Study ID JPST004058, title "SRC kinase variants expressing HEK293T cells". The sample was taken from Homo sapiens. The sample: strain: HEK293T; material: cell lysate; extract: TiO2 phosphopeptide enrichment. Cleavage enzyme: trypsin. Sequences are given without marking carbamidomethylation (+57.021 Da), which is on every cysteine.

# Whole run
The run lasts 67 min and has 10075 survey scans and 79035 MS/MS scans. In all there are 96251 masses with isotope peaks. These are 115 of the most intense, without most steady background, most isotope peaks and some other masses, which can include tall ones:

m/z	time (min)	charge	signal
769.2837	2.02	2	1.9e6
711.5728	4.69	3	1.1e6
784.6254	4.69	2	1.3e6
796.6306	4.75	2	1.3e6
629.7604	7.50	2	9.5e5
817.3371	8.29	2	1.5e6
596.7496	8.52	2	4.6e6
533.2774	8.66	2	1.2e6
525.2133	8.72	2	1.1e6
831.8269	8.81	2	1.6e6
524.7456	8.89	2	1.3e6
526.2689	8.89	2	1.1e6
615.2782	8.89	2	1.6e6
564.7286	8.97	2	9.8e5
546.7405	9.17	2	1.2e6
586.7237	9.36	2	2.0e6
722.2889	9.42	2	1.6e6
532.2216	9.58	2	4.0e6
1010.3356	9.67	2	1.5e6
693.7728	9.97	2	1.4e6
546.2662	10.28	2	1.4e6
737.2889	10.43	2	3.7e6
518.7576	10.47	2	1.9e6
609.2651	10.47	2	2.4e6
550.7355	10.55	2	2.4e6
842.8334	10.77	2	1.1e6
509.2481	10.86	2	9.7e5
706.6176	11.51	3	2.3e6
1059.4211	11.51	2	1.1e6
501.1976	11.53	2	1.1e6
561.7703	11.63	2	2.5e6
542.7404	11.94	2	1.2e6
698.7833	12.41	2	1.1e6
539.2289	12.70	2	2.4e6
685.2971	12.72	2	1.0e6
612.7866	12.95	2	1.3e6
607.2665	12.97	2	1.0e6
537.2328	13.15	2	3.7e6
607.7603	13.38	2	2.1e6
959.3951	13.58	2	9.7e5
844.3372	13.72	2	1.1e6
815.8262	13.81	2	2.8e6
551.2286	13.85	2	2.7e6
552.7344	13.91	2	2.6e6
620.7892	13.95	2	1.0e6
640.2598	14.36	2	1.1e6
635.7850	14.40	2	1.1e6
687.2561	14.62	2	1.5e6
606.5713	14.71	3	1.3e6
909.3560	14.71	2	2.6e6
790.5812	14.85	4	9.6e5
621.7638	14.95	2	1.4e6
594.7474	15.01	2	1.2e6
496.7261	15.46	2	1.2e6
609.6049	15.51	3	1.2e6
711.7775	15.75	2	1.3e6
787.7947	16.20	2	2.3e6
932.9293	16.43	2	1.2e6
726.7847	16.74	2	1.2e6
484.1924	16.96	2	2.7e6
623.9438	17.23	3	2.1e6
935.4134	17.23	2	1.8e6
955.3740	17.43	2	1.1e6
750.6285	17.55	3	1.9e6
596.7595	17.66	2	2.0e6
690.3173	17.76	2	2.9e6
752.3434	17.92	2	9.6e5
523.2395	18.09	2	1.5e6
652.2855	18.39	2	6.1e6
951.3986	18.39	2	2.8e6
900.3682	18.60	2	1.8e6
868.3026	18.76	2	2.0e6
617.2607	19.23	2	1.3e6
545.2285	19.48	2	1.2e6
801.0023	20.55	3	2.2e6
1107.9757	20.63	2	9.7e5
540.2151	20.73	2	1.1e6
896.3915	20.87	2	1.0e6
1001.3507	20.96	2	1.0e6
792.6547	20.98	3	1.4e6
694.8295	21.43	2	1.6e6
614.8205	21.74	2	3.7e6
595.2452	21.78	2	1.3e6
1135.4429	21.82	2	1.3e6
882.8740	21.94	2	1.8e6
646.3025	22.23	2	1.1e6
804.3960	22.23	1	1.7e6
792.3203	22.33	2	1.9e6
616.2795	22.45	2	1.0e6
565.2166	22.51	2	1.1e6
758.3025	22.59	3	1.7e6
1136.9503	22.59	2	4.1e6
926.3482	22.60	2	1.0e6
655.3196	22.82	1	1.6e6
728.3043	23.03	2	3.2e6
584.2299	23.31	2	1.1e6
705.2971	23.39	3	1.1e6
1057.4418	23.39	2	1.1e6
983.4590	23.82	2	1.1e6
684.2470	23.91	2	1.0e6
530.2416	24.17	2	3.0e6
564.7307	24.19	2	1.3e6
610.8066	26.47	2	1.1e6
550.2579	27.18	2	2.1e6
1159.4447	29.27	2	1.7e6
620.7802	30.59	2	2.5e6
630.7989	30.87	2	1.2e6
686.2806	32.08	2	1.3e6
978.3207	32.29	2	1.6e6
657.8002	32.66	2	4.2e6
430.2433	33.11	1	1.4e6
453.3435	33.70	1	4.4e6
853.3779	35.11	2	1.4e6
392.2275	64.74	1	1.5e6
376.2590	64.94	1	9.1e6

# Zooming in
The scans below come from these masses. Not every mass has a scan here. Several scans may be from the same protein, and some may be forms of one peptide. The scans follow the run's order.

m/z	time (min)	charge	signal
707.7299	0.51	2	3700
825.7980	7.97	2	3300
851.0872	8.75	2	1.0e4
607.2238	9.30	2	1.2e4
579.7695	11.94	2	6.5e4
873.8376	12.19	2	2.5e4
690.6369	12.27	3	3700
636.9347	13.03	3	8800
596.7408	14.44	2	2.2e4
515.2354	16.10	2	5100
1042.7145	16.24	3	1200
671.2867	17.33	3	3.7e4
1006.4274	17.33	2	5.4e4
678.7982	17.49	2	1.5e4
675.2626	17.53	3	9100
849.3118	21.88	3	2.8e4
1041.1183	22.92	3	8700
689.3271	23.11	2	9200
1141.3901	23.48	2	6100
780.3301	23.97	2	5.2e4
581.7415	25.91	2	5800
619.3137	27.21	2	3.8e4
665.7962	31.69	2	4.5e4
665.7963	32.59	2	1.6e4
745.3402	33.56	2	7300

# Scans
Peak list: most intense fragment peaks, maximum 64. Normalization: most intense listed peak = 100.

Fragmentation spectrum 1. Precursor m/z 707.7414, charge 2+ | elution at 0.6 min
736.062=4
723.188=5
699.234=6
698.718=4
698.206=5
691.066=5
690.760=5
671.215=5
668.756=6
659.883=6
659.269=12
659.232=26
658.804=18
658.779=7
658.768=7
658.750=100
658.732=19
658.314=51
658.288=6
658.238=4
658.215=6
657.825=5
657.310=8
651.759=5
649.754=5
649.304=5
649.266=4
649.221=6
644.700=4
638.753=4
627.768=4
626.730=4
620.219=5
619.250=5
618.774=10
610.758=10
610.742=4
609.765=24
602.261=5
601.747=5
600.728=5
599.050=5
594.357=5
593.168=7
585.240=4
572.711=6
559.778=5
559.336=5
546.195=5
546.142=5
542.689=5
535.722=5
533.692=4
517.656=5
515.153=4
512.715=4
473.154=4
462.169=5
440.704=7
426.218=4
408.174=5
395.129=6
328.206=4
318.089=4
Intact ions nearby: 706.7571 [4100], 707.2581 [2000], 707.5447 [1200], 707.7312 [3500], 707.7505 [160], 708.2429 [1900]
Peptide candidates:
  S(ph)RSY(ph)S(ph)PAHNR (0.30)
Protein: Thyroid hormone receptor-associated protein 3 (THRAP3, Q9Y2W1), if the peptide is right
Matched peaks:
426.218: y3
473.154: int S(ph)PAH
546.195: y8²⁺
658.750: precursor-H3PO4²⁺
699.234: precursor-NH3²⁺
723.188: b5-H3PO4

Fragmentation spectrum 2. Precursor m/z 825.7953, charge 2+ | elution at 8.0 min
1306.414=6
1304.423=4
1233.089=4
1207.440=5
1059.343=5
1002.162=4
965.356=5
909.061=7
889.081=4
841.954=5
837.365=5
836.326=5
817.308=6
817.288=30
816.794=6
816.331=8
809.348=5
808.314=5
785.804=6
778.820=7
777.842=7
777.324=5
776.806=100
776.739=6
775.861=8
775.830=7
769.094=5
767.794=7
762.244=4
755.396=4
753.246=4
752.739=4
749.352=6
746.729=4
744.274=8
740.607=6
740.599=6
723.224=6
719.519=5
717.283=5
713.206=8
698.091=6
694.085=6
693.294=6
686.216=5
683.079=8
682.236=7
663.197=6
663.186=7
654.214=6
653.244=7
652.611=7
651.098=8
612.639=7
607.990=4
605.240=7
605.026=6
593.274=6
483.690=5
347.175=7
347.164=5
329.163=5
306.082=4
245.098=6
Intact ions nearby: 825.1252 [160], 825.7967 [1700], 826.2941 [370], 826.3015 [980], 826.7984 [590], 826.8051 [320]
Peptide candidates:
  KS(ph)M(ox)DQELDT(ph)T(ph)VK (0.50)
Protein: TOG array regulator of axonemal microtubules protein 1 (TOGARAM1, Q9Y4F4), if the peptide is right
Matched peaks:
654.214: b10-H3PO4²⁺
686.216: b5
717.283: b6-H3PO4
723.224: y5
752.739: b11²⁺
753.246: y11-NH3²⁺
776.806: precursor-H3PO4²⁺
816.794: precursor-H2O²⁺
817.288: precursor-NH3²⁺
836.326: y6
965.356: y7

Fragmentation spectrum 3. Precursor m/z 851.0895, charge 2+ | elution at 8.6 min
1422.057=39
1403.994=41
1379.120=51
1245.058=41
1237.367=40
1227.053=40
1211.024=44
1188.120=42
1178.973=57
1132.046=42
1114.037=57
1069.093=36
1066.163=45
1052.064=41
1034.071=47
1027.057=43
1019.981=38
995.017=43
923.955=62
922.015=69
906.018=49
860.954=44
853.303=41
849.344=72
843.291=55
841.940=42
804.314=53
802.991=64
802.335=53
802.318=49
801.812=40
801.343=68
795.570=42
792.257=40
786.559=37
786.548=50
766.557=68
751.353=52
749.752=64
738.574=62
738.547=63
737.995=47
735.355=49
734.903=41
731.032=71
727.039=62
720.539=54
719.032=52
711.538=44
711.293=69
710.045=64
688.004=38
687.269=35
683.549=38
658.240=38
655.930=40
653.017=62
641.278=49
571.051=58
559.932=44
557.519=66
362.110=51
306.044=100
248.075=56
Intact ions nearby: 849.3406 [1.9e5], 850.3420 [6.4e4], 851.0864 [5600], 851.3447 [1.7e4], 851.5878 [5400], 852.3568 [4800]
Peptide candidates: unassigned

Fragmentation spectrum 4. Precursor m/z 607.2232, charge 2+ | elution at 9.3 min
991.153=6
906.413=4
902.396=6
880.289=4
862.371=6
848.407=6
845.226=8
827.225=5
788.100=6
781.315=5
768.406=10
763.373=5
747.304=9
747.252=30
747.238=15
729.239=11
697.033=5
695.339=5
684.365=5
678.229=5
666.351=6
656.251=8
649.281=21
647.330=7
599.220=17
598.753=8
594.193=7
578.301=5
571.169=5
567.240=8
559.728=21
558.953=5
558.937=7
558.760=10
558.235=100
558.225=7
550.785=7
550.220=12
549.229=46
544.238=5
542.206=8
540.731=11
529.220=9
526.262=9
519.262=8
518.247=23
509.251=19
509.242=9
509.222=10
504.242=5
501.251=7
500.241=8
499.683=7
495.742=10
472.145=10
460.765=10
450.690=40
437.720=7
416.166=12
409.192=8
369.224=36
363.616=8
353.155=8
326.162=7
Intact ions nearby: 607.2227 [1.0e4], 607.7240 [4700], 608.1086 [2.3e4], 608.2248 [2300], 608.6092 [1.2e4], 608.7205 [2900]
Peptide candidates:
  SGAHS(ph)SAS(ph)PPR (0.65)
  SGAHSS(ph)AS(ph)PPR (0.10)
  SGAHS(ph)S(ph)ASPPR (0.10)
Protein: Negative elongation factor E (NELFE, P18615)
Matched peaks (first sequence):
353.155: b4
369.224: y3
450.690: y8-H3PO4²⁺
499.683: y8²⁺
558.235: precursor-H3PO4²⁺
678.229: b7
747.252: b8-H3PO4
827.225: b8-H2O
845.226: b8

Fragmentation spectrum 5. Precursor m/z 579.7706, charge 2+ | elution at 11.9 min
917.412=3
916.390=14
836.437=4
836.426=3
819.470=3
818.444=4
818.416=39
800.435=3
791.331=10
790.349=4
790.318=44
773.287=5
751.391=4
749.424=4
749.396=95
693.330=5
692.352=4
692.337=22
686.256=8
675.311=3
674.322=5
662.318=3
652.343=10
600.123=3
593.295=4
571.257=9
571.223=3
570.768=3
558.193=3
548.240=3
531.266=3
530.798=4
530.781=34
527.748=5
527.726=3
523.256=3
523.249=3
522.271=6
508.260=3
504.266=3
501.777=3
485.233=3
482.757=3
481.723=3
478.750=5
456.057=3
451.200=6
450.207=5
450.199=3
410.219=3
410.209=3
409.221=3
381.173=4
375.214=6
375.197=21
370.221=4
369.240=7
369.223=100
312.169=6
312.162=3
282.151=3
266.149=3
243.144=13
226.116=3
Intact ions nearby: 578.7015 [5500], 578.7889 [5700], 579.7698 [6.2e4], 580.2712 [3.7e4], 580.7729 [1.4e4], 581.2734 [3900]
Peptide candidates:
  NKS(ph)PPADPPR (0.90)
Protein: Mitotic checkpoint serine/threonine-protein kinase BUB1 beta (BUB1B, O60566)
Matched peaks:
226.116: b2-NH3
243.144: b2
266.149: int PPA
312.169: b3-H3PO4
369.223: y3
375.197: y7²⁺
381.173: int PPAD
409.221: b4-H3PO4
530.781: precursor-H3PO4²⁺
570.768: precursor-H2O²⁺
571.257: precursor-NH3²⁺
652.343: y6
692.337: b7-H3PO4
749.396: y7
773.287: b7-NH3
790.318: b7
818.416: y8-H3PO4
916.390: y8

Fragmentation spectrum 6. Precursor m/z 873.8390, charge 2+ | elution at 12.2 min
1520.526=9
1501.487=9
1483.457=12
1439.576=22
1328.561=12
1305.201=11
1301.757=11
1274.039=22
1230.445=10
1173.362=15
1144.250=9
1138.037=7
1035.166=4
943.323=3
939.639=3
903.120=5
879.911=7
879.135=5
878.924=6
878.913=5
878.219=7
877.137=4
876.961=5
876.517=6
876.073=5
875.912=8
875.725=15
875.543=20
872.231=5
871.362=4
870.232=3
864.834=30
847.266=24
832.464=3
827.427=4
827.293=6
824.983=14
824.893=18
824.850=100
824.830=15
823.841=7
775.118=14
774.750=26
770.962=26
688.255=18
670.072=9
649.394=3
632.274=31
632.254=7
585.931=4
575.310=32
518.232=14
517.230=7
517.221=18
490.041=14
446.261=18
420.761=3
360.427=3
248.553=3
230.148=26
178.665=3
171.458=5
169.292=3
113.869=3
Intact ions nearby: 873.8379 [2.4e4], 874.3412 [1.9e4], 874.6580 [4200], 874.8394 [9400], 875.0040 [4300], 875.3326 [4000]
Peptide candidates: not identified

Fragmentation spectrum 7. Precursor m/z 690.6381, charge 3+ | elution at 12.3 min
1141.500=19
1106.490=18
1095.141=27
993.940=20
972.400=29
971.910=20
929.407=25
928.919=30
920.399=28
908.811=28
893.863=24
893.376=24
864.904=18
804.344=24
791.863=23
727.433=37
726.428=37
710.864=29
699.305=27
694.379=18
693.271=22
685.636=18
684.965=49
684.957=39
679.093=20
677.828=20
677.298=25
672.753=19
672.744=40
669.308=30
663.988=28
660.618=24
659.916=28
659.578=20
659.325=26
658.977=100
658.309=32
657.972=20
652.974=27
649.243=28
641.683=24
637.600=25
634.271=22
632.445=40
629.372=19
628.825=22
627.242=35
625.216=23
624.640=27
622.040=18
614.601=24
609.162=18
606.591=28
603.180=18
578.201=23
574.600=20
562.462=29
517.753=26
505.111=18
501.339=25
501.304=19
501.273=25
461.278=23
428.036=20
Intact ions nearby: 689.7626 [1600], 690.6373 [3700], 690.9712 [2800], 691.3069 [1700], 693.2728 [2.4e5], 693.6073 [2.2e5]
Peptide candidates:
  KGVTECY(ph)ECHPKPTQR (0.60)
Protein: SUMO-activating enzyme subunit 2 (UBA2, Q9UBT2), if the peptide is right
Matched peaks:
501.273: y4
629.372: y5
657.972: precursor-H3PO4³⁺
658.309: precursor-H3PO4³⁺ M+1
672.744: b10²⁺
684.957: precursor-NH3³⁺
726.428: y6

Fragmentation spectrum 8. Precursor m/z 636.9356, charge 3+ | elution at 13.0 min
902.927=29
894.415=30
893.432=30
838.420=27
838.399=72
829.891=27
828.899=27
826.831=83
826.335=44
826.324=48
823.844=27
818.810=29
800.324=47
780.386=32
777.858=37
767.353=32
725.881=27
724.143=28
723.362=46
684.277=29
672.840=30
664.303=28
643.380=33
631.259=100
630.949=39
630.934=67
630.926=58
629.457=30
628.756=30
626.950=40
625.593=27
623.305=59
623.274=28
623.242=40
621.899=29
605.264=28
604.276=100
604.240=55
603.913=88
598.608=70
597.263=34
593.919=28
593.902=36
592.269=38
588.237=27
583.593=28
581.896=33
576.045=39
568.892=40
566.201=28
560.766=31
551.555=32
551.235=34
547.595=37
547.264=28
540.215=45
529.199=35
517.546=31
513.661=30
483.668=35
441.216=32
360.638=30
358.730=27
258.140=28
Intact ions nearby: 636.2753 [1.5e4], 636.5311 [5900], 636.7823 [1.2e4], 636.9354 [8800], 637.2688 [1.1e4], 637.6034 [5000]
Peptide candidates:
  EKPETS(ph)TENHGDDLEK (0.25)
  EKPETST(ph)ENHGDDLEK (0.20)
  EKPET(ph)STENHGDDLEK (0.10)
Protein: ATPase family AAA domain-containing protein 2B (ATAD2B, Q9ULI0), if the peptide is right
Matched peaks (first sequence):
258.140: b2
593.919: y15³⁺
604.276: precursor-H3PO4³⁺
630.926: precursor-H2O³⁺
631.259: precursor-NH3³⁺
664.303: y12-H3PO4²⁺
826.324: y14²⁺
826.831: y14²⁺ M+1

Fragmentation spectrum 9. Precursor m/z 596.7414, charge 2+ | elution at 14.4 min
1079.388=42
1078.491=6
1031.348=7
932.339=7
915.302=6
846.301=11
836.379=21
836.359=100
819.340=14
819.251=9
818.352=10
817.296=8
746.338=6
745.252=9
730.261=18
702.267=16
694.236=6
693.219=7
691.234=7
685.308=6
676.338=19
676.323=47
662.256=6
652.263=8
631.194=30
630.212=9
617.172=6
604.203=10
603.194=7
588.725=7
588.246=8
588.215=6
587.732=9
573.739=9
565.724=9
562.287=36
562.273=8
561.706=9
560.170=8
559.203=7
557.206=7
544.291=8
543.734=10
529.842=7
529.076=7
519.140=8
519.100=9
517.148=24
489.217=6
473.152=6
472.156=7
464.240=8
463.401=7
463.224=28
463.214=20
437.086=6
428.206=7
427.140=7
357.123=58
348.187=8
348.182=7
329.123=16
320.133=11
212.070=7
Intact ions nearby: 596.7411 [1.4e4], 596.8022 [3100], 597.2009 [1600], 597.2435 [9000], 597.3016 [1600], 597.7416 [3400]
Peptide candidates:
  LY(ph)CNVDSNK (0.99)
Protein: Exosome complex component 10 (EXOSC10, Q01780)
Matched peaks:
329.123: a2
348.187: y3
357.123: b2
463.214: y4
517.148: b3
562.287: y5
587.732: precursor-H2O²⁺
588.215: precursor-NH3²⁺
631.194: b4
676.323: y6
702.267: a5
730.261: b5
818.352: y7-H2O
819.340: y7-NH3
836.359: y7
915.302: b7-NH3
932.339: b7
1079.388: y8

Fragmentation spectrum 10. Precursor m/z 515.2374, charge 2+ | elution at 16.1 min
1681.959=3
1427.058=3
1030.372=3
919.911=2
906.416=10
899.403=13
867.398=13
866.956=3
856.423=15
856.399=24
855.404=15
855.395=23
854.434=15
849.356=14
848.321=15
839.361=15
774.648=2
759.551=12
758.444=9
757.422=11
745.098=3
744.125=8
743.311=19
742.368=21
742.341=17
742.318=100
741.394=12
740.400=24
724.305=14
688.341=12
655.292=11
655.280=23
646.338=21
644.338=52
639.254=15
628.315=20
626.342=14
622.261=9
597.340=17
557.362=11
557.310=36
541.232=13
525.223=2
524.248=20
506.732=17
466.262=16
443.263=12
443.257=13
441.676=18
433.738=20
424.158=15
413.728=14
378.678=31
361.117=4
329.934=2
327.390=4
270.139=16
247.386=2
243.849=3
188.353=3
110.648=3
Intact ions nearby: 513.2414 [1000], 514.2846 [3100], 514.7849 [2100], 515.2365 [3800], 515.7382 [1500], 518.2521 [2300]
Peptide candidates:
  SSLSNNS(ph)LK (0.99)
Protein: Ankyrin repeat domain-containing protein 50 (ANKRD50, Q9ULJ7)
Matched peaks:
443.263: y4-H3PO4
541.232: y4
557.310: y5-H3PO4
644.338: y6-H3PO4
655.280: y5
724.305: y6-H2O
742.318: y6
757.422: y7-H3PO4
855.395: y7
856.399: y7 M+1

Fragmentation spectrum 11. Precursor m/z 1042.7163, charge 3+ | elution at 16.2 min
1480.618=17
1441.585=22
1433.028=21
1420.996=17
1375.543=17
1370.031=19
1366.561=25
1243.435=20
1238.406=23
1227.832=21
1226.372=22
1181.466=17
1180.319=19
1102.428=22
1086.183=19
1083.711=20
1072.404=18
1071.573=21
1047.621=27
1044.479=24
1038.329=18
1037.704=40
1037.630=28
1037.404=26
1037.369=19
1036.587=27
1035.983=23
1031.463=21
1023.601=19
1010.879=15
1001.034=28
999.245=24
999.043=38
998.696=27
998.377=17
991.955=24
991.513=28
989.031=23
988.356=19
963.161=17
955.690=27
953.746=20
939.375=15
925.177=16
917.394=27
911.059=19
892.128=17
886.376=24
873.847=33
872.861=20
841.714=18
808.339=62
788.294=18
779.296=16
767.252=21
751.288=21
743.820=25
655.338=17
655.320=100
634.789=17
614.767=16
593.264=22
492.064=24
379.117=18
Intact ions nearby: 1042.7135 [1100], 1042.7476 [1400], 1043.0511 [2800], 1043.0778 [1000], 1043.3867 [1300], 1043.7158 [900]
Peptide candidates: unassigned

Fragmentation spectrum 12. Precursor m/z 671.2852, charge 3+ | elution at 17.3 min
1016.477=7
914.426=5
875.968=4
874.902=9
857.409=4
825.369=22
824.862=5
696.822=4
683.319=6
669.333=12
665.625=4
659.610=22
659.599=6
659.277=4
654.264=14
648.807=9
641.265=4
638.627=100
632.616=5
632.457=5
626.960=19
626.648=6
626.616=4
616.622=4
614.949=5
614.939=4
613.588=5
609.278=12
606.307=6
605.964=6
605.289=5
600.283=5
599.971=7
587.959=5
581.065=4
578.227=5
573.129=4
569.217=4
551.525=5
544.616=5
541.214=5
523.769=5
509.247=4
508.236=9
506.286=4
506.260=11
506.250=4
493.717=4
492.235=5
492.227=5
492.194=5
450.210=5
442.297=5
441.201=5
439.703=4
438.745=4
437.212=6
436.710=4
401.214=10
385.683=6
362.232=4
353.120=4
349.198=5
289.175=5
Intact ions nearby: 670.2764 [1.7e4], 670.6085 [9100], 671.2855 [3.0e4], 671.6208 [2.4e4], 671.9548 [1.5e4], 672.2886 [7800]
Peptide candidates:
  S(ph)PVGKS(ph)PPSTGSTYGSSQK (0.98)
Protein: Thyroid hormone receptor-associated protein 3 (THRAP3, Q9Y2W1)
Matched peaks:
353.120: int GKS(ph)
385.683: y7²⁺
450.210: b9-H3PO4²⁺
506.260: y5
508.236: y10²⁺
541.214: b10-NH3²⁺
569.217: b11-H2O²⁺
578.227: b11²⁺
600.283: y12²⁺
638.627: precursor-H3PO4³⁺
648.807: y13²⁺
669.333: y6
683.319: y14-H3PO4²⁺
824.862: y16²⁺
857.409: y8
914.426: y9

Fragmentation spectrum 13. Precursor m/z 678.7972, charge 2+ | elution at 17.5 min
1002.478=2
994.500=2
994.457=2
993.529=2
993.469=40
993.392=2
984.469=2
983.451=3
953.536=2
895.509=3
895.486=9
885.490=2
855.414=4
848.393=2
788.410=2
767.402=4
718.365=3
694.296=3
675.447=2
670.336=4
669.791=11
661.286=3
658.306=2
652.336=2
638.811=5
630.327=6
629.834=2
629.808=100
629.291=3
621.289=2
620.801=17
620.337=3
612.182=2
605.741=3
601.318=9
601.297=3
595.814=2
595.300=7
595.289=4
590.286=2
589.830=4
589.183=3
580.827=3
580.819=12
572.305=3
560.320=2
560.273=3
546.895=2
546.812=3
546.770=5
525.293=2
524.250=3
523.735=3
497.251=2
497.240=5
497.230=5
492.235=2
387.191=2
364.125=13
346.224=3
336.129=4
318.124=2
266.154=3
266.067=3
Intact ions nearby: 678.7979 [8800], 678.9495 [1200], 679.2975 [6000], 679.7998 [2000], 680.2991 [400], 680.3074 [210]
Peptide candidates:
  S(ph)PVPKS(ph)PVEEK (0.99)
Protein: Neurofilament medium polypeptide (NEFM, P07197)
Matched peaks:
266.154: b3-H3PO4
336.129: a3
364.125: b3
387.191: y3-H2O
492.235: b9-H3PO4²⁺
497.240: y8²⁺
546.770: y9²⁺
595.300: y10²⁺
601.318: y5
605.741: b10²⁺
629.808: precursor-H3PO4²⁺
658.306: b6-H3PO4
669.791: precursor-H2O²⁺
670.336: y6-H3PO4
895.486: y8-H3PO4
983.451: b9-H3PO4
993.469: y8

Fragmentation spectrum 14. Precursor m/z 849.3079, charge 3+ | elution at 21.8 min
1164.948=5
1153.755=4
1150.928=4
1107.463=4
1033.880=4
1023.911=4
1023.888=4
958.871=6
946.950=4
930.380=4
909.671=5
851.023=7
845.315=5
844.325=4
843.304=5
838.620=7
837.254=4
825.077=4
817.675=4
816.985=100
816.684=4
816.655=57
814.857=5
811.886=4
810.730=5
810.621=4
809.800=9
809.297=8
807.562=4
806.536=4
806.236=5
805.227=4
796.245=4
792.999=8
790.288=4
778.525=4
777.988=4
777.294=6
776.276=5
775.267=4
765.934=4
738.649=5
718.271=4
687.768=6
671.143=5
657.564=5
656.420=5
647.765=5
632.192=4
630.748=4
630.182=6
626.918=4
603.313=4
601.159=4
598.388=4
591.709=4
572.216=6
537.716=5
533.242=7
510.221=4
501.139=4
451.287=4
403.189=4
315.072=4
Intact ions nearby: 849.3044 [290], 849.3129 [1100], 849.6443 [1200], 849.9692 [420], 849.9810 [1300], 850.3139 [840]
Peptide candidates:
  FS(ph)GEEGEIEDDES(ph)GTENREEK (0.60)
  FS(ph)GEEGEIEDDESGT(ph)ENREEK (0.25)
Protein: Thyroid hormone receptor-associated protein 3 (THRAP3, Q9Y2W1)
Matched peaks (first sequence):
315.072: b2
501.139: b4
630.182: b5
718.271: b7-H3PO4
809.297: y13²⁺
809.800: y13²⁺ M+1
816.655: precursor-H3PO4³⁺
816.985: precursor-H3PO4³⁺ M+1
843.304: precursor-H2O³⁺
958.871: y16²⁺
1150.928: y20-H3PO4²⁺

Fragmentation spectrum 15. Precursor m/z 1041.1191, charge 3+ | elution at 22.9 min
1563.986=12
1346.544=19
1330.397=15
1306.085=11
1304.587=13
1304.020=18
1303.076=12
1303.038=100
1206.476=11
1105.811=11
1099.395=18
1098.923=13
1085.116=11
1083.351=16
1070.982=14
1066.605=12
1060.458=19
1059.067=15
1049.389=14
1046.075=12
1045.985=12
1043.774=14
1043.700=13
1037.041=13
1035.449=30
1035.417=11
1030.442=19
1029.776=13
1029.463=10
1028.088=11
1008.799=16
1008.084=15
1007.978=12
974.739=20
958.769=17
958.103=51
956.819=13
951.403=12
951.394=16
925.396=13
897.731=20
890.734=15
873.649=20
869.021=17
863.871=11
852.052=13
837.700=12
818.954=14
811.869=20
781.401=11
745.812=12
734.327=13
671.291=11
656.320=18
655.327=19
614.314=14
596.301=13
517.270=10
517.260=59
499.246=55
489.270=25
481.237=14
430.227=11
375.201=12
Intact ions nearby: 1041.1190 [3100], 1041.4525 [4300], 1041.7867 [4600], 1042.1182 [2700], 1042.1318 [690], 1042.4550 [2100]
Peptide candidates:
  SLAASSPPPCSQPSQCPEEKPQESS(ph)PMK (0.45)
  SLAASSPPPCSQPSQCPEEKPQES(ph)SPMK (0.10)
Protein: tRNA-splicing endonuclease subunit Sen54 (TSEN54, Q7Z6J9), if the peptide is right
Matched peaks (first sequence):
375.201: y3
430.227: b5
499.246: b6-H2O
517.260: b6
596.301: b7-H2O
614.314: b7
1035.449: precursor-NH3³⁺
1303.038: y22²⁺
1346.544: y23²⁺

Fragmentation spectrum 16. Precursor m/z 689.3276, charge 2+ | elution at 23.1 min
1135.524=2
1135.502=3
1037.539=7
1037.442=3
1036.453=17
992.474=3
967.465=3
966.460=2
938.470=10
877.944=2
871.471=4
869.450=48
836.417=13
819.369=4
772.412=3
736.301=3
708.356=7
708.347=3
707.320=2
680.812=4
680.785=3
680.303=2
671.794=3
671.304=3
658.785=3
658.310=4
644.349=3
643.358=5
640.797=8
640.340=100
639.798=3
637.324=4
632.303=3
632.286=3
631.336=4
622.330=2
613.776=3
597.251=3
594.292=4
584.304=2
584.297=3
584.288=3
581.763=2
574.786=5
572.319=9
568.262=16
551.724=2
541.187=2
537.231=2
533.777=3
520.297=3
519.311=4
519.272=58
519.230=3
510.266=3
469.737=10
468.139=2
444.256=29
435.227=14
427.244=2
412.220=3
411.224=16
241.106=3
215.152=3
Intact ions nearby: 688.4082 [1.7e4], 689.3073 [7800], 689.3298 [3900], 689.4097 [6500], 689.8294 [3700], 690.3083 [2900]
Peptide candidates:
  LEVS(ph)PEAQPTAR (0.99)
Protein: Rab11 family-interacting protein 1 (RAB11FIP1, Q6WKZ4)
Matched peaks:
411.224: b4-H3PO4
435.227: y8²⁺
444.256: y4
469.737: y9-H3PO4²⁺
519.272: y10-H3PO4²⁺
568.262: y10²⁺
572.319: y5
637.324: b6-H3PO4
640.340: precursor-H3PO4²⁺
643.358: y6
680.812: precursor-NH3²⁺
708.356: b7-H3PO4
836.417: b8-H3PO4
869.450: y8
938.470: y9-H3PO4
1036.453: y9
1037.539: y10-H3PO4
1135.524: y10

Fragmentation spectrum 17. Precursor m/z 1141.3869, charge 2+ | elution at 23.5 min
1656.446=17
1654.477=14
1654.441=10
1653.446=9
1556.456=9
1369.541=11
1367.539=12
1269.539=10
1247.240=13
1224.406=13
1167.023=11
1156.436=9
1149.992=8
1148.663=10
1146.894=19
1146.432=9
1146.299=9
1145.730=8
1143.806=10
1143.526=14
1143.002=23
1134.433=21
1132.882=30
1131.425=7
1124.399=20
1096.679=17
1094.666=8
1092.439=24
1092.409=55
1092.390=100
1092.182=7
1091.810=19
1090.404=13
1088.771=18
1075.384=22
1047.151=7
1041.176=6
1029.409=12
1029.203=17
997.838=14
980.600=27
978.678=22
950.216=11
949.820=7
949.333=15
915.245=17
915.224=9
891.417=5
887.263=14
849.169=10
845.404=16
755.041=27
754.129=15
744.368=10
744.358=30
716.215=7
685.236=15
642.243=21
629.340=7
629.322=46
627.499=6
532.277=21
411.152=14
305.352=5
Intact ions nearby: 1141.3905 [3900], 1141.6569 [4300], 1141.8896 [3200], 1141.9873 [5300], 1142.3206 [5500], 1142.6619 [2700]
Peptide candidates:
  TWDDDS(ph)DPES(ph)ETDPDAQAK (0.50)
  T(ph)WDDDSDPES(ph)ETDPDAQAK (0.40)
Protein: F-box/WD repeat-containing protein 9 (FBXW9, Q5XUX1)
Matched peaks (first sequence):
532.277: y5
629.322: y6
744.358: y7
845.404: y8
915.245: b7
997.838: y17²⁺
1092.409: precursor-H3PO4²⁺
1124.399: y10-NH3
1132.882: precursor-NH3²⁺
1367.539: y12
1653.446: b13
1654.441: b13 M+1

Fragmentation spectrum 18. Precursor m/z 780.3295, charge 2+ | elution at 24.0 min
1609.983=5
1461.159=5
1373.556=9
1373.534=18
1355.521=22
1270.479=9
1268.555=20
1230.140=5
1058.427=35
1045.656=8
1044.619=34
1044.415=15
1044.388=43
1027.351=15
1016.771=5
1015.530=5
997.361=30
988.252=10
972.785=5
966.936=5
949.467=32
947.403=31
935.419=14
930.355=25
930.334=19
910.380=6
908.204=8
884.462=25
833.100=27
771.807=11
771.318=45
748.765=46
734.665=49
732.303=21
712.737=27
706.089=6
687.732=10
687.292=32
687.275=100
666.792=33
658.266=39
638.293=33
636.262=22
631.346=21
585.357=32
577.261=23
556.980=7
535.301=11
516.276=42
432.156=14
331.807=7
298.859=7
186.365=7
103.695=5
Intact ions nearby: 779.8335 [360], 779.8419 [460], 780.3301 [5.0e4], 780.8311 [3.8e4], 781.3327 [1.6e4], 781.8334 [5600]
Peptide candidates:
  SVSEINSDDELS(ph)GK (0.85)
Protein: TATA element modulatory factor (TMF1, P82094)
Matched peaks:
516.276: b5
638.293: y12-H3PO4²⁺
687.275: y12²⁺
771.318: precursor-H2O²⁺
771.807: precursor-NH3²⁺
930.355: y8
947.403: b9
1027.351: y9-NH3
1044.388: y9
1058.427: b10-H2O
1355.521: y12-H2O
1373.556: y12

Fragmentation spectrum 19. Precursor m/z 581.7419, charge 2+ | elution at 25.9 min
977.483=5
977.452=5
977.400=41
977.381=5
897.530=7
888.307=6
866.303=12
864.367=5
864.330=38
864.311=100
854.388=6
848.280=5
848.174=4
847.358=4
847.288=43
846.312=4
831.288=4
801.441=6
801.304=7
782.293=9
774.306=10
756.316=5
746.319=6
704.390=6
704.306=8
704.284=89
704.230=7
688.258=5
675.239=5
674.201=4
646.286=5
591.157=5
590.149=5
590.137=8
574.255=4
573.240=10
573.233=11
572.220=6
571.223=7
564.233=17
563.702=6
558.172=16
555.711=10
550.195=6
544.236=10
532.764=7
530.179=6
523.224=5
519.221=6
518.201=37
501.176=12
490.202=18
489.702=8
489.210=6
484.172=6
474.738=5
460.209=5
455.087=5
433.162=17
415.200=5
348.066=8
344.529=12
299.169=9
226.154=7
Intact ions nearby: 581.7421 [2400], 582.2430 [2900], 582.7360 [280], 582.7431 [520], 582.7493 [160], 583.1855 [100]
Peptide candidates:
  GQICWY(ph)QK (0.99)
Protein: Farnesyl pyrophosphate synthase (FDPS, P14324)
Matched peaks:
299.169: b3
489.210: y6²⁺
501.176: y3-NH3
518.201: y3
558.172: int WY(ph)Q
573.233: precursor-NH3²⁺
590.149: int CWY(ph)
704.284: y4
847.288: y5-NH3
864.311: y5
888.307: b6
977.400: y6

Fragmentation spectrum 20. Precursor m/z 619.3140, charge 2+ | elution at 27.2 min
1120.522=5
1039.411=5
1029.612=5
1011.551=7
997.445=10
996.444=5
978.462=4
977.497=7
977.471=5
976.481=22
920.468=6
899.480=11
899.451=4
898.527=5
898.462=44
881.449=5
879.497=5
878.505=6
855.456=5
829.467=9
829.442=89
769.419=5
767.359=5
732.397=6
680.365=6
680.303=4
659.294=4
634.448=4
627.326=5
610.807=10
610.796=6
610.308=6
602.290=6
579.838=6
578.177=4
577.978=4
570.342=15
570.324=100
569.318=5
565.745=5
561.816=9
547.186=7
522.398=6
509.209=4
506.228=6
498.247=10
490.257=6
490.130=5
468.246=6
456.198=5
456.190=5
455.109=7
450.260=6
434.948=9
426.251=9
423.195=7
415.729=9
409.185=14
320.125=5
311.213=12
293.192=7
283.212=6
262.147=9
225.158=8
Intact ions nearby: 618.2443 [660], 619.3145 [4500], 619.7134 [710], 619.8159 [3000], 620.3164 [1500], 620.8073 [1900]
Peptide candidates:
  KLS(ph)PIIEDSR (0.99)
Protein: Mitotic checkpoint serine/threonine-protein kinase BUB1 beta (BUB1B, O60566)
Matched peaks:
225.158: b2-NH3
262.147: y2
311.213: b3-H3PO4
409.185: b3
506.228: b4
570.324: precursor-H3PO4²⁺
602.290: b5-NH3
610.308: precursor-H2O²⁺
610.796: precursor-NH3²⁺
732.397: b6
829.442: y7
878.505: b8-H3PO4
898.462: y8-H3PO4
976.481: b8
996.444: y8
1011.551: y9-H3PO4

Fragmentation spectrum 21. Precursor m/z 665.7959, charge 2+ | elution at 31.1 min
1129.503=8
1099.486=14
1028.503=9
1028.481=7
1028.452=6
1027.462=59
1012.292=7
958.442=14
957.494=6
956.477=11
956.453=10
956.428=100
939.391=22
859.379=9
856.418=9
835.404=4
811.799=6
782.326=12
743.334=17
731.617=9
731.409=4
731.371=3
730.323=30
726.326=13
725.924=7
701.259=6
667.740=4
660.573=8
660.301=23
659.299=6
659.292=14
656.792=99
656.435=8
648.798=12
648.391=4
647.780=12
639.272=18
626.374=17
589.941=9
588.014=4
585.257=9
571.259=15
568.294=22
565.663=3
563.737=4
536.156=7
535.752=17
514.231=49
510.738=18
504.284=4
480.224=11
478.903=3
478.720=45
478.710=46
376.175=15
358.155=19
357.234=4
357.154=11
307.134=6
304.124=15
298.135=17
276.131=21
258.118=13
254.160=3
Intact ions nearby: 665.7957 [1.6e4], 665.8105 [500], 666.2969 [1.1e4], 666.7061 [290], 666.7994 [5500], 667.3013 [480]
Peptide candidates: none found

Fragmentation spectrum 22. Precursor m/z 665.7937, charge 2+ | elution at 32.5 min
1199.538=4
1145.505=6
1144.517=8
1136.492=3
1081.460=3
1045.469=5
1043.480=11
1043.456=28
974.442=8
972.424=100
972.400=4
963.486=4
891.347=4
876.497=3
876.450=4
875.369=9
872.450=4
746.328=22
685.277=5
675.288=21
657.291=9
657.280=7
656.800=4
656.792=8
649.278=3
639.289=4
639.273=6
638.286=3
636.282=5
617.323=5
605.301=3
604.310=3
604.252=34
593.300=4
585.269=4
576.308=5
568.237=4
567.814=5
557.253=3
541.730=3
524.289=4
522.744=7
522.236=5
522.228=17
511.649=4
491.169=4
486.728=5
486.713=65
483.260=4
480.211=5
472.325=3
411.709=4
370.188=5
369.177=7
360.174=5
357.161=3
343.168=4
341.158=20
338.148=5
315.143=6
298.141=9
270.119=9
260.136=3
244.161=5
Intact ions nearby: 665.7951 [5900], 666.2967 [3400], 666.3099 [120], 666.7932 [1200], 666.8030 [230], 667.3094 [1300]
Peptide candidates:
  SRDYTSESEEK (0.60)
Protein: Protein Aster-B (GRAMD1B, Q3KR37), if the peptide is right
Matched peaks:
341.158: b3-H2O
486.713: y8²⁺
522.228: b4
604.252: y5-NH3
656.792: precursor-H2O²⁺
657.280: precursor-NH3²⁺
657.291: precursor-H2O²⁺ M+1
972.424: y8

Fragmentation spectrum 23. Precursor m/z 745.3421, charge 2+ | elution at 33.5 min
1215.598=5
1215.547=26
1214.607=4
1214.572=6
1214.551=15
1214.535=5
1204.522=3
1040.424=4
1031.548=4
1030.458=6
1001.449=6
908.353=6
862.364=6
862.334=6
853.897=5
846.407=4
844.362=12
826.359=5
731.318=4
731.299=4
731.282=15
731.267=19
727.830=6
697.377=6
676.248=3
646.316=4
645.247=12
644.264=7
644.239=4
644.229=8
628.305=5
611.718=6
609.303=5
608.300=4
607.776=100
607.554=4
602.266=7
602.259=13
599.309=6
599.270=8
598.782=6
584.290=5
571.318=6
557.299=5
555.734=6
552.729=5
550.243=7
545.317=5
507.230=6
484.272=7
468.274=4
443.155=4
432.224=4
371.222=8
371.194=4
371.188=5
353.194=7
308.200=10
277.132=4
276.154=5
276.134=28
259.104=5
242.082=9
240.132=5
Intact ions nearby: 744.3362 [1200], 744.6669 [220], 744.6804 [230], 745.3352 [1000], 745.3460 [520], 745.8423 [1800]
Peptide candidates:
  FQPSSVLSPY(ph)ER (0.90)
Protein: tRNA-splicing endonuclease subunit Sen54 (TSEN54, Q7Z6J9)
Matched peaks:
259.104: b2-NH3
276.134: b2
371.194: int PSSV
507.230: y8-NH3²⁺
550.243: y9-H2O²⁺
598.782: y10-H2O²⁺
599.270: y10-NH3²⁺
607.776: y10²⁺
628.305: b6-H2O
644.239: y4
646.316: b6
731.282: y5
826.359: y6-H2O
844.362: y6
1030.458: y8
1214.551: y10

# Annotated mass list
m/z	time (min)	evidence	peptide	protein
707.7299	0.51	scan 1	S(ph)RSY(ph)S(ph)PAHNR (only a guess)	THRAP3, if the peptide is right
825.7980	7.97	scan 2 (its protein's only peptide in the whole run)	KS(ph)M(ox)DQELDT(ph)T(ph)VK (only a guess)	TOGARAM1, if the peptide is right (rests on one peptide)
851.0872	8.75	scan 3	no label	-
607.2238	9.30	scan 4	SGAHS(ph)SAS(ph)PPR (site uncertain)	NELFE
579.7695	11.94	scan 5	NKS(ph)PPADPPR	BUB1B
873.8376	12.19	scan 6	no label	-
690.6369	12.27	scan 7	KGVTECY(ph)ECHPKPTQR (uncertain)	UBA2, if the peptide is right
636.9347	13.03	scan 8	EKPETS(ph)TENHGDDLEK (only a guess)	ATAD2B, if the peptide is right
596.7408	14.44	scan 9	LY(ph)CNVDSNK	EXOSC10
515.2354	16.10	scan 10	SSLSNNS(ph)LK	ANKRD50
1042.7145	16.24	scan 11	no label	-
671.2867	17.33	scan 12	S(ph)PVGKS(ph)PPSTGSTYGSSQK	THRAP3
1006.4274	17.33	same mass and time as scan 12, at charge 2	S(ph)PVGKS(ph)PPSTGSTYGSSQK	THRAP3
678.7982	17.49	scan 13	S(ph)PVPKS(ph)PVEEK	NEFM
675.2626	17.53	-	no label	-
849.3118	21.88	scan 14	FS(ph)GEEGEIEDDES(ph)GTENREEK (site uncertain)	THRAP3
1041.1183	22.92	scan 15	SLAASSPPPCSQPSQCPEEKPQESS(ph)PMK (only a guess)	TSEN54, if the peptide is right
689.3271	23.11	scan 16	LEVS(ph)PEAQPTAR	RAB11FIP1
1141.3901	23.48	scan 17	TWDDDS(ph)DPES(ph)ETDPDAQAK (site uncertain)	FBXW9
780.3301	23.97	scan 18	SVSEINSDDELS(ph)GK	TMF1
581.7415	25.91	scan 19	GQICWY(ph)QK	FDPS
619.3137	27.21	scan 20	KLS(ph)PIIEDSR	BUB1B
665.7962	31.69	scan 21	no label	-
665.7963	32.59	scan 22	SRDYTSESEEK (uncertain)	GRAMD1B, if the peptide is right
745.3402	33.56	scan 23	FQPSSVLSPY(ph)ER	TSEN54

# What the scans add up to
- Scans 5 and 20: 2 peptides of Mitotic checkpoint serine/threonine-protein kinase BUB1 beta (BUB1B, O60566). These scans cover residues 541-550 and 668-677 of its 1050 residues.
- Scans 12 and 14: 2 peptides of Thyroid hormone receptor-associated protein 3 (THRAP3, Q9Y2W1). These scans cover residues 315-333 and 927-947 of its 955 residues. Scan 1 may belong here too.